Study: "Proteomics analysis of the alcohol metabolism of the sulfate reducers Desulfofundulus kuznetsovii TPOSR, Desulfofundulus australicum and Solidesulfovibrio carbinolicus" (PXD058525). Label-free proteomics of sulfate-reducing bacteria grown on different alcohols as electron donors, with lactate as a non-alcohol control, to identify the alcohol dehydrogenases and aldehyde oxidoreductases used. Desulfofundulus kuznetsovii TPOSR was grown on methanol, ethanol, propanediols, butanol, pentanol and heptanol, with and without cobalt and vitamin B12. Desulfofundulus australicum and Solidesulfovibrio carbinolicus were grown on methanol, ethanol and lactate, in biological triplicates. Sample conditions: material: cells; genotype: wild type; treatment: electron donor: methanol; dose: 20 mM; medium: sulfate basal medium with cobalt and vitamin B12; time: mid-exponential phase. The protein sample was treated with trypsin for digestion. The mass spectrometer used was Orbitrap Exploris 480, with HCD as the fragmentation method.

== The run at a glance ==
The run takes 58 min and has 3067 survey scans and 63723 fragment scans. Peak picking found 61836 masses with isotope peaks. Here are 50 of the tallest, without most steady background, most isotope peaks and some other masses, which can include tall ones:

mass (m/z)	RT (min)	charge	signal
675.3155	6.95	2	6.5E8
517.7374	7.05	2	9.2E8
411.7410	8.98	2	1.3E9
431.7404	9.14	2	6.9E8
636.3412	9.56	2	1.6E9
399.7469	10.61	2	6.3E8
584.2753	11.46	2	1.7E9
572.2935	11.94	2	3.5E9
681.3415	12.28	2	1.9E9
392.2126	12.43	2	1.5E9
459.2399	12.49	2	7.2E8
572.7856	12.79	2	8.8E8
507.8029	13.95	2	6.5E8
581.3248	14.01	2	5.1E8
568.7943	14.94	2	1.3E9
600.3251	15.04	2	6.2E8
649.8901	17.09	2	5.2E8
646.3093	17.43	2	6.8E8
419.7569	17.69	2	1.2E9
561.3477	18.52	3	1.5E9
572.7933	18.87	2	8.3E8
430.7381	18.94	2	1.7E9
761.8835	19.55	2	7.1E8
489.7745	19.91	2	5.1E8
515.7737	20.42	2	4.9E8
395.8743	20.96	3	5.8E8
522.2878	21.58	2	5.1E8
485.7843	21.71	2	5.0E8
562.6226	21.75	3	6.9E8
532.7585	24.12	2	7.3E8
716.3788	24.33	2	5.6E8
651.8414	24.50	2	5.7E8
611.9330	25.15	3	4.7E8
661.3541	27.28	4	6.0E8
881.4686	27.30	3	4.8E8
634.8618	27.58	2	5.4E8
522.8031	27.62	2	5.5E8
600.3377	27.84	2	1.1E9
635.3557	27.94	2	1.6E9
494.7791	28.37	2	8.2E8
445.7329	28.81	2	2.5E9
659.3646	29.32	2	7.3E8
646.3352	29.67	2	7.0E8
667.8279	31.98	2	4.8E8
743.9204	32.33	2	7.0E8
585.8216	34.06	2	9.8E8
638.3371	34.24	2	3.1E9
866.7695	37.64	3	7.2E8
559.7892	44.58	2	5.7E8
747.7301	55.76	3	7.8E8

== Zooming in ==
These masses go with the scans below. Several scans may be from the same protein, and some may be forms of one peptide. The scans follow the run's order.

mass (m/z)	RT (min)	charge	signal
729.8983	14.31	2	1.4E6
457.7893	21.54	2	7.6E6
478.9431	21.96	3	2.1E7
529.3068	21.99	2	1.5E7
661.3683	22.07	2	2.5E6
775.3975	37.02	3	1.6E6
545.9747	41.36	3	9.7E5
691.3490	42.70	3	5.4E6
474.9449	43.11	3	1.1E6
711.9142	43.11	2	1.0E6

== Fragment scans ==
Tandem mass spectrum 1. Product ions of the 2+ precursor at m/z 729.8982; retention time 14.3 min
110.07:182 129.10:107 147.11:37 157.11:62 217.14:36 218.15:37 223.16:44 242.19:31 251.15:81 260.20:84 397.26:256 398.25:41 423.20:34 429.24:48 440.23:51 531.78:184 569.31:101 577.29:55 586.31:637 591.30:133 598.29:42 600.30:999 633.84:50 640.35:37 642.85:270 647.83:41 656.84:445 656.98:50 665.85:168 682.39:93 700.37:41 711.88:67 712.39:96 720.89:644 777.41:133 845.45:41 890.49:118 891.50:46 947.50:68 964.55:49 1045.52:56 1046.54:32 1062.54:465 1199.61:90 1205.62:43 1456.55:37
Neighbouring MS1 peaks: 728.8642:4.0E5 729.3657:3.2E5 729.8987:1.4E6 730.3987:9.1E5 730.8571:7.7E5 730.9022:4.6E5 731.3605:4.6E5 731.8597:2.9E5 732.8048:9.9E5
Leading candidate: RPGESLHLGDHIK 99%
Annotation:
| m/z | ion |
|---|---|
| 110.07 | imm. H |
| 129.10 | y1-H2O |
| 147.11 | y1 |
| 223.16 | int. LH-CO |
| 251.15 | int. LH |
| 260.20 | y2 |
| 397.26 | y3 |
| 423.20 | b4-NH3 |
| 440.23 | b4 |
| 531.78 | b10^2 |
| 569.31 | y5 |
| 591.30 | b11-H2O^2 |
| 600.30 | b11^2 |
| 640.35 | b6 |
| 656.84 | b12^2 |
| 682.39 | y6 |
| 720.89 | prec-H2O^2 |
| 777.41 | b7 |
| 890.49 | b8 |
| 947.50 | b9 |
| 1045.52 | b10-NH3 |
| 1062.54 | b10 |
| 1199.61 | b11 |
| 1205.62 | y11 |

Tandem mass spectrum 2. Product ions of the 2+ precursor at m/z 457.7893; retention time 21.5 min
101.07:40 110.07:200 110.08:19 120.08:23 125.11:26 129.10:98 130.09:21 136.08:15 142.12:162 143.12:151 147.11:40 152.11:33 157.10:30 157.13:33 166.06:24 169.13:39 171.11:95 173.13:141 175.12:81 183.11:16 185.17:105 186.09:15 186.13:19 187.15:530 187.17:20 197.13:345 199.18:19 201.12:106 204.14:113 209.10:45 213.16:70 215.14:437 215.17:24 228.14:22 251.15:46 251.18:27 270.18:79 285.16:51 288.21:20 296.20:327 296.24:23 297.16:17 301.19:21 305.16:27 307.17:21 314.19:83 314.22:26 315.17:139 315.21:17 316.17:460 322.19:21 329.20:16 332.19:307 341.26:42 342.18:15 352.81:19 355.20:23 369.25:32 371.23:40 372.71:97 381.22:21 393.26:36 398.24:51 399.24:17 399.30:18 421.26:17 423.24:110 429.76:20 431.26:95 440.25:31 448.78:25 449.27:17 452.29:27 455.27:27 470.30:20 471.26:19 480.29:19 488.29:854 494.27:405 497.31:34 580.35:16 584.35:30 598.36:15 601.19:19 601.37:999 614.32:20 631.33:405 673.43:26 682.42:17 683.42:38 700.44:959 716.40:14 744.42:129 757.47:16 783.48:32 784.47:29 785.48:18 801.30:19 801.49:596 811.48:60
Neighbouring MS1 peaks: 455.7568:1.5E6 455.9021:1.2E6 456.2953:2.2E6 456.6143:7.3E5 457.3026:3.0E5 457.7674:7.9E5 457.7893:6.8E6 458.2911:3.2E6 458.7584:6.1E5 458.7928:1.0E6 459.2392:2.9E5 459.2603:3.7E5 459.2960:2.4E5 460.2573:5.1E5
Leading candidate: ITVLGVQGK 99%
Annotation:
| m/z | ion |
|---|---|
| 101.07 | imm. Q |
| 129.10 | y1-H2O |
| 130.09 | y1-NH3 |
| 143.12 | int. LG-CO |
| 147.11 | y1 |
| 157.10 | int. GV |
| 171.11 | int. LG |
| 173.13 | int. TV-CO |
| 183.11 | int. TV-H2O |
| 185.17 | int. VL-CO |
| 186.09 | int. QG |
| 186.13 | y2-H2O |
| 187.15 | a2 |
| 197.13 | b2-H2O |
| 201.12 | int. TV |
| 204.14 | y2 |
| 213.16 | int. VL |
| 215.14 | b2 |
| 228.14 | int. VQ |
| 270.18 | int. VLG |
| 285.16 | int. GVQ |
| 296.20 | b3-H2O |
| 314.19 | y3-H2O |
| 315.17 | y3-NH3 |
| 332.19 | y3 |
| 342.18 | int. GVQG |
| 369.25 | int. VLGV |
| 398.24 | int. LGVQ |
| 431.26 | y4 |
| 448.78 | prec-H2O^2 |
| 471.26 | y5-NH3 |
| 488.29 | y5 |
| 584.35 | y6-NH3 |
| 601.37 | y6 |
| 683.42 | y7-NH3 |
| 700.44 | y7 |
| 783.48 | y8-H2O |
| 801.49 | y8 |

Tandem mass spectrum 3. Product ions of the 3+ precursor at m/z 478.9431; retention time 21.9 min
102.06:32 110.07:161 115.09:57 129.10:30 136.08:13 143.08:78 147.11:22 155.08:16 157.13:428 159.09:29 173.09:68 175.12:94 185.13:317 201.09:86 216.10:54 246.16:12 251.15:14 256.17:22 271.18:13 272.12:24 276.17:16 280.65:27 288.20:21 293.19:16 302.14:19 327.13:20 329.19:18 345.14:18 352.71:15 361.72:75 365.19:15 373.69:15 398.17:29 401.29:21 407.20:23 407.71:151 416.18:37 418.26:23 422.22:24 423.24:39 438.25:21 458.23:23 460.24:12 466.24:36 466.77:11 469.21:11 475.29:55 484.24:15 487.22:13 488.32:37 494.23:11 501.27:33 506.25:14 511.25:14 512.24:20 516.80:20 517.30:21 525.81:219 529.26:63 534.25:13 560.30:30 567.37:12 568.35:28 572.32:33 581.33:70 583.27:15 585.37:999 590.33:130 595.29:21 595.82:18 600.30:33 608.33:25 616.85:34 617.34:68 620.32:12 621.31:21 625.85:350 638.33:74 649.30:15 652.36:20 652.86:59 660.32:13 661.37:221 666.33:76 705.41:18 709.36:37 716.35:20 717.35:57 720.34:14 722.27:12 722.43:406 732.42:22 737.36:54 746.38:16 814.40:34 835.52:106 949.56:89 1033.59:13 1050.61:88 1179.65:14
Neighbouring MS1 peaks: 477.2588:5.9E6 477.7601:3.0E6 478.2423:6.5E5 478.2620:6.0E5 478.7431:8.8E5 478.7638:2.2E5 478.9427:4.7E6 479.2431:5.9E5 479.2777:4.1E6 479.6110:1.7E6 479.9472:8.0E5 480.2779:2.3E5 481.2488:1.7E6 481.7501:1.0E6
Leading candidate: LAAETNLHPSILR 99%
Annotation:
| m/z | ion |
|---|---|
| 102.06 | imm. E |
| 110.07 | imm. H |
| 115.09 | int. AA-CO |
| 143.08 | int. AA |
| 157.13 | a2 |
| 173.09 | int. AE-CO |
| 175.12 | y1 |
| 185.13 | b2 |
| 201.09 | int. AE |
| 216.10 | int. TN |
| 251.15 | int. LH |
| 256.17 | b3 |
| 271.18 | y2-NH3 |
| 272.12 | int. AAE |
| 288.20 | y2 |
| 293.19 | y5^2 |
| 302.14 | int. AET |
| 327.13 | int. ETN-H2O |
| 329.19 | int. TNL |
| 345.14 | int. ETN |
| 352.71 | y6-H2O^2 |
| 361.72 | y6^2 |
| 401.29 | y3 |
| 416.18 | int. AETN |
| 418.26 | y7^2 |
| 466.24 | int. TNLH |
| 466.77 | y8-NH3^2 |
| 475.29 | y8^2 |
| 488.32 | y4 |
| 516.80 | y9-H2O^2 |
| 517.30 | y9-H2O^2 isotope |
| 525.81 | y9^2 |
| 568.35 | y5-NH3 |
| 581.33 | y10-H2O^2 |
| 585.37 | y5 |
| 590.33 | y10^2 |
| 600.30 | b6 |
| 616.85 | y11-H2O^2 |
| 617.34 | y11-NH3^2 |
| 625.85 | y11^2 |
| 652.36 | y12-H2O^2 |
| 652.86 | y12-NH3^2 |
| 661.37 | y12^2 |
| 705.41 | y6-NH3 |
| 722.43 | y6 |
| 835.52 | y7 |
| 949.56 | y8 |
| 1033.59 | y9-NH3 |
| 1050.61 | y9 |
| 1179.65 | y10 |

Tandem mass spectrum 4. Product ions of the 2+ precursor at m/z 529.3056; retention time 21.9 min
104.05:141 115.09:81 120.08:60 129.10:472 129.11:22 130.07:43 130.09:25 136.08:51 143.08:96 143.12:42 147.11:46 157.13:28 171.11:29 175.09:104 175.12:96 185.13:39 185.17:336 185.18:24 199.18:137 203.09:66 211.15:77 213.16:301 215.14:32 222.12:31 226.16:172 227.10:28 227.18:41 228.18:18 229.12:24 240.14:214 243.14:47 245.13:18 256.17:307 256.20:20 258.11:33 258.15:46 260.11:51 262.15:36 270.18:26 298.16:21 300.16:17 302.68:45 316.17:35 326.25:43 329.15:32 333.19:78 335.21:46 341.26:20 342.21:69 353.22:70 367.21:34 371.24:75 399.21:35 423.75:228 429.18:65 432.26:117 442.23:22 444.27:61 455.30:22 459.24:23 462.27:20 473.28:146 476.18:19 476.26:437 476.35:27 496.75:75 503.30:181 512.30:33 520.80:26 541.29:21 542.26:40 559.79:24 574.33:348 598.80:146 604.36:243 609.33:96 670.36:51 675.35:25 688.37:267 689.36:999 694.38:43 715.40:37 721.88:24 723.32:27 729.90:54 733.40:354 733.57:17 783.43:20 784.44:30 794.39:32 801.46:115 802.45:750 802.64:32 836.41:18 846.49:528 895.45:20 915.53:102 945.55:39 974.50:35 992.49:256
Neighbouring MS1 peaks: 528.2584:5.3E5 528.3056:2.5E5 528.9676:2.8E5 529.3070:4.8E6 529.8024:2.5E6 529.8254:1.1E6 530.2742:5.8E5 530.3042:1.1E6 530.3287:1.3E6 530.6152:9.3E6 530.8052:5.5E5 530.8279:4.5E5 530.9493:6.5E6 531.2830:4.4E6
Leading candidate: AAIIDAAVASR 99%
Annotation:
| m/z | ion |
|---|---|
| 115.09 | a2 |
| 129.11 | imm. R |
| 143.08 | b2 |
| 175.12 | y1 |
| 228.18 | a3 |
| 240.14 | int. VAS-H2O |
| 245.13 | y2-NH3 |
| 256.17 | b3 |
| 258.11 | int. DAA |
| 258.15 | int. VAS |
| 262.15 | y2 |
| 300.16 | int. IDA |
| 316.17 | y3-NH3 |
| 333.19 | y3 |
| 342.21 | int. IID |
| 432.26 | y4 |
| 503.30 | y5 |
| 520.80 | prec-NH3^2 |
| 574.33 | y6 |
| 689.36 | y7 |
| 784.44 | y8-H2O |
| 802.45 | y8 |
| 915.53 | y9 |
Likely interfering peptide: LVIEKPFGR, 2+, precursor 529.82. Ions: b2 213.16, b3 326.25, y4 476.26, y5 604.36, y6 733.40, y7 846.49

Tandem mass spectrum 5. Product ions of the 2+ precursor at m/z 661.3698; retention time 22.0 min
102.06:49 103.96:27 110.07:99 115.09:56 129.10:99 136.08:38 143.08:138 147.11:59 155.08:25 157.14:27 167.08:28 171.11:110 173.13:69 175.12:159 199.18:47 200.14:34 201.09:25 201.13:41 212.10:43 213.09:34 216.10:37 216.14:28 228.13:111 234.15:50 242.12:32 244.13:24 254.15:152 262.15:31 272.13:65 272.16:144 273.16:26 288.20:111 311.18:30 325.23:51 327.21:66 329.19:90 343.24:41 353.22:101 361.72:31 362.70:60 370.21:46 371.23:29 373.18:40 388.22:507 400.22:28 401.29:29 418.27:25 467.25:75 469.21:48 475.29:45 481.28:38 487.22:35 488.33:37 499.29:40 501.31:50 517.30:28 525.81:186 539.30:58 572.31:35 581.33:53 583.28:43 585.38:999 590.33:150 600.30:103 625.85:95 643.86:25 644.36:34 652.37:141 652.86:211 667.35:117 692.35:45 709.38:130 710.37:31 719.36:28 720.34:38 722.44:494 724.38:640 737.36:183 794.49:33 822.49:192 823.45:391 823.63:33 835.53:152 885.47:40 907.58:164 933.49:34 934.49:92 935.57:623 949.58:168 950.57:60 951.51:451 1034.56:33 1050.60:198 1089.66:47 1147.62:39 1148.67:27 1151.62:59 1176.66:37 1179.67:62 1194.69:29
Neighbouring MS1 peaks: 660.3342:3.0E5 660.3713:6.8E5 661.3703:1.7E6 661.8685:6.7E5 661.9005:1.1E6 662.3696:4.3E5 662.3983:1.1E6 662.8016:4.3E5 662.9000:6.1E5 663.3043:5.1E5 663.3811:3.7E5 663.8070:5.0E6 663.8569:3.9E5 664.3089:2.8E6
Against scan 3, the neutral mass is about 113.08 Da lighter. The peaks in common include that scan's y7^2, y8, y8^2, y9, y9^2, y10, y10^2 and y11^2. Shifted by that mass: scan 3's b3 to 143.08 (b2 here), b6 to 487.22 (b5 here).
Leading candidate: AAETNLHPSILR 99%
Annotation:
| m/z | ion |
|---|---|
| 102.06 | imm. E |
| 110.07 | imm. H |
| 115.09 | a2 |
| 143.08 | b2 |
| 173.13 | int. SI-CO |
| 175.12 | y1 |
| 200.14 | int. NL-CO |
| 201.09 | int. AE |
| 201.13 | int. SI |
| 216.10 | int. TN |
| 228.13 | int. NL |
| 244.13 | a3 |
| 272.13 | b3 |
| 288.20 | y2 |
| 311.18 | int. TNL-H2O |
| 329.19 | int. TNL |
| 361.72 | y6^2 |
| 373.18 | b4 |
| 401.29 | y3 |
| 418.27 | y7^2 |
| 469.21 | b5-H2O |
| 475.29 | y8^2 |
| 487.22 | b5 |
| 488.33 | y4 |
| 517.30 | y9-NH3^2 |
| 525.81 | y9^2 |
| 572.31 | a6 |
| 581.33 | y10-H2O^2 |
| 583.28 | b6-NH3 |
| 585.38 | y5 |
| 590.33 | y10^2 |
| 600.30 | b6 |
| 625.85 | y11^2 |
| 652.37 | prec-H2O^2 |
| 652.86 | prec-NH3^2 |
| 719.36 | b7-H2O |
| 720.34 | b7-NH3 |
| 722.44 | y6 |
| 737.36 | b7 |
| 835.53 | y7 |
| 949.58 | y8 |
| 1050.60 | y9 |
| 1147.62 | b11 |
| 1179.67 | y10 |

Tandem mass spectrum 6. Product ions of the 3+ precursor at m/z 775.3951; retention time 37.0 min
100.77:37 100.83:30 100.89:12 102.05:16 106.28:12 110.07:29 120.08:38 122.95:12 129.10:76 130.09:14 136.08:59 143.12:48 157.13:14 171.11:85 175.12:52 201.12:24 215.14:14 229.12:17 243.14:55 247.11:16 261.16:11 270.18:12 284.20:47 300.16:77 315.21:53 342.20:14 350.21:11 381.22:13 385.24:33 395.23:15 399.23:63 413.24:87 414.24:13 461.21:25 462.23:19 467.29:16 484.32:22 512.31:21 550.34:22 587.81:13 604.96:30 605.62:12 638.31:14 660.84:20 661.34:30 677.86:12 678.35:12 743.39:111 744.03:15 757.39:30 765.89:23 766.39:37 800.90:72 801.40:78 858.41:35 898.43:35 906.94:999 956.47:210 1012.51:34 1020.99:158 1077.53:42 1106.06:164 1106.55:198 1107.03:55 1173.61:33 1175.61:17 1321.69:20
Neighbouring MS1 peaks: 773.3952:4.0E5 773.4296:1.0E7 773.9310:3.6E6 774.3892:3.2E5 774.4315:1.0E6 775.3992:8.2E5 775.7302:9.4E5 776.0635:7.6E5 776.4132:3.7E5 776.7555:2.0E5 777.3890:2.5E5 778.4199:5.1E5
Leading candidate: IGLEVPDDMQVYREEVYLR 99%
Annotation:
| m/z | ion |
|---|---|
| 102.05 | imm. E |
| 136.08 | imm. Y |
| 143.12 | a2 |
| 171.11 | b2 |
| 175.12 | y1 |
| 201.12 | int. EV-CO |
| 215.14 | int. LE-CO |
| 229.12 | int. EV |
| 243.14 | int. LE |
| 284.20 | b3 |
| 300.16 | int. GLE |
| 342.20 | int. LEV |
| 385.24 | a4 |
| 395.23 | b4-H2O |
| 399.23 | int. GLEV |
| 413.24 | b4 |
| 484.32 | a5 |
| 512.31 | b5 |
| 550.34 | y4 |
| 677.86 | y10^2 |
| 743.39 | y11^2 |
| 800.90 | y12^2 |
| 801.40 | y12^2 isotope |
| 858.41 | y13^2 |
| 898.43 | y14-NH3^2 |
| 906.94 | y14^2 |
| 956.47 | y15^2 |
| 1020.99 | y16^2 |
| 1077.53 | y17^2 |
| 1106.06 | y18^2 |

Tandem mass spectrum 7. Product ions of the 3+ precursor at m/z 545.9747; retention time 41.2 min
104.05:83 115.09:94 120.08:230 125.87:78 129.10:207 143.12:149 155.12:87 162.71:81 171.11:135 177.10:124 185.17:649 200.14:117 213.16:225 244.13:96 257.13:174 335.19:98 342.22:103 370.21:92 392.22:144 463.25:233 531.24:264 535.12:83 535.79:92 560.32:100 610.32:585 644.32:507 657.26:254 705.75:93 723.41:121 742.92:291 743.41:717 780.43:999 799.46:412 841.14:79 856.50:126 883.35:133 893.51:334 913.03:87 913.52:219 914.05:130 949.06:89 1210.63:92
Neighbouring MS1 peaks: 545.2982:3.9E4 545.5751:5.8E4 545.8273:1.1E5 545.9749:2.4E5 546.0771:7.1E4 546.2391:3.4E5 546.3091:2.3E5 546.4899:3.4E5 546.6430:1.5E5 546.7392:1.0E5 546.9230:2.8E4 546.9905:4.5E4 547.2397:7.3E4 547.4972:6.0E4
Leading candidate: DKATDIVIGLFAGTSK 99%
Annotation:
| m/z | ion |
|---|---|
| 120.08 | imm. F |
| 129.10 | y1-H2O |
| 143.12 | int. IG-CO |
| 171.11 | int. IG |
| 185.17 | int. IV-CO |
| 200.14 | int. KA |
| 213.16 | int. IV |
| 244.13 | b2 |
| 335.19 | y3 |
| 392.22 | y4 |
| 463.25 | y5 |
| 531.24 | b5 |
| 610.32 | y6 |
| 644.32 | b6 |
| 723.41 | y7 |
| 780.43 | y8 |
| 893.51 | y9 |

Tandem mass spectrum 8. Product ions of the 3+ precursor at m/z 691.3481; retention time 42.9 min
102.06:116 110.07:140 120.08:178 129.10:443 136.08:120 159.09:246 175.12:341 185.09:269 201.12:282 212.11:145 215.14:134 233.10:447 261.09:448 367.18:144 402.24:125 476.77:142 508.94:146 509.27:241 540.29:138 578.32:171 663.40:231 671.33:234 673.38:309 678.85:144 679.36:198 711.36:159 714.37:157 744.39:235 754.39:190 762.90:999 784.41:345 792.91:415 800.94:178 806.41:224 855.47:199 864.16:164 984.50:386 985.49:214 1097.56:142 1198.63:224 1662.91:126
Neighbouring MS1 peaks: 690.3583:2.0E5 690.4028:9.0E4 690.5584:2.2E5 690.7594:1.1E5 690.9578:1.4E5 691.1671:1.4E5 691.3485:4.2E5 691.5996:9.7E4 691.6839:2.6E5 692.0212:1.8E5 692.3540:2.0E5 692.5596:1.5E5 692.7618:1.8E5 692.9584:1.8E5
Leading candidate: EMVTSPAGTTIEALMHLDR 99%
Annotation:
| m/z | ion |
|---|---|
| 102.06 | a1 |
| 110.07 | imm. H |
| 175.12 | y1 |
| 185.09 | int. SP |
| 201.12 | int. VT |
| 215.14 | int. TI |
| 233.10 | a2 |
| 261.09 | b2 |
| 540.29 | y4 |
| 671.33 | y5 |
| 678.85 | y12^2 |
| 679.36 | y12^2 isotope |
| 714.37 | y13^2 |
| 754.39 | y14-NH3^2 |
| 762.90 | y14^2 |
| 784.41 | y6 |
| 806.41 | y15^2 |
| 855.47 | y7 |
| 984.50 | y8 |
| 1097.56 | y9 |
| 1198.63 | y10 |

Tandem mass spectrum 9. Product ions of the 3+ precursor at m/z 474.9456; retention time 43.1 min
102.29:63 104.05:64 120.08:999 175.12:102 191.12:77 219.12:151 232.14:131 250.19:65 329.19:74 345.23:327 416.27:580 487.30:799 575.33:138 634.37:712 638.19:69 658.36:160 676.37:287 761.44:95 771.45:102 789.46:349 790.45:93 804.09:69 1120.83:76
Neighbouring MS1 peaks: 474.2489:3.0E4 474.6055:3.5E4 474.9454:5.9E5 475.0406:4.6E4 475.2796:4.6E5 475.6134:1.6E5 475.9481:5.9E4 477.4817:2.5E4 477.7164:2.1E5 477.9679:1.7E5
Leading candidate: KAFVETLFAALGR 99%
Annotation:
| m/z | ion |
|---|---|
| 120.08 | imm. F |
| 175.12 | y1 |
| 191.12 | int. AF-CO |
| 219.12 | int. AF |
| 232.14 | y2 |
| 345.23 | y3 |
| 416.27 | y4 |
| 487.30 | y5 |
| 575.33 | b5 |
| 634.37 | y6 |
| 658.36 | b6-H2O |
| 676.37 | b6 |
| 771.45 | b7-H2O |
| 789.46 | b7 |

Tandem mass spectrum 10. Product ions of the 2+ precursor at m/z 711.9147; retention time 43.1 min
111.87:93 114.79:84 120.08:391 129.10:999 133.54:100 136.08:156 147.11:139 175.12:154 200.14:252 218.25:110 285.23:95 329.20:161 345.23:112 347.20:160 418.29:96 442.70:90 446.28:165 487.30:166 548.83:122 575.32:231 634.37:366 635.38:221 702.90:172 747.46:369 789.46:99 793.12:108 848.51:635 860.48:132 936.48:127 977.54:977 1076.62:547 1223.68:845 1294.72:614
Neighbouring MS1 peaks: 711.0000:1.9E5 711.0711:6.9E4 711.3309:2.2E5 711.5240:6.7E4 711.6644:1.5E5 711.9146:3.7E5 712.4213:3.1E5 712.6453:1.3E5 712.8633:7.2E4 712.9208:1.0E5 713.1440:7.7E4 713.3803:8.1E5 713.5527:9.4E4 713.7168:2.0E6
Same neutral mass as scan 9, at another charge and at about the same time. The peaks in common include that scan's b5, b7, y1, y3, y5 and y6.
Leading candidate: KAFVETLFAALGR 99%
Annotation:
| m/z | ion |
|---|---|
| 120.08 | imm. F |
| 175.12 | y1 |
| 200.14 | b2 |
| 329.20 | b3-H2O |
| 345.23 | y3 |
| 347.20 | b3 |
| 418.29 | a4 |
| 446.28 | b4 |
| 487.30 | y5 |
| 575.32 | b5 |
| 634.37 | y6 |
| 702.90 | prec-H2O^2 |
| 747.46 | y7 |
| 789.46 | b7 |
| 848.51 | y8 |
| 977.54 | y9 |
| 1076.62 | y10 |
| 1223.68 | y11 |
| 1294.72 | y12 |

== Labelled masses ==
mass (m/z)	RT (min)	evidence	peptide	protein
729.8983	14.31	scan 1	RPGESLHLGDHIK	csrA
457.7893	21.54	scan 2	ITVLGVQGK	csrA
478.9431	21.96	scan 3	LAAETNLHPSILR	proC
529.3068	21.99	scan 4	AAIIDAAVASR	proC
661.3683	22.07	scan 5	AAETNLHPSILR	proC
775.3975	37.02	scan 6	IGLEVPDDMQVYREEVYLR	csrA
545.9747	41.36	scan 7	DKATDIVIGLFAGTSK	proC
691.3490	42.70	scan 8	EMVTSPAGTTIEALMHLDR	proC
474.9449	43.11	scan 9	KAFVETLFAALGR	proC
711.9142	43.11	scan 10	KAFVETLFAALGR	proC

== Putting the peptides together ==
- Scans 1, 2 and 6: 3 peptides of Translational regulator CsrA (csrA, A0A4P6HLS1, Solidesulfovibrio carbinolicus). These scans cover residues 7-28 and 32-50 of its 79 residues.
- Scans 3, 4, 5, 7, 8, 9 and 10: 6 peptides of Pyrroline-5-carboxylate reductase (proC, A0A4P6HJ56, Solidesulfovibrio carbinolicus). These scans cover residues 142-154, 196-243 and 248-258 of its 266 residues.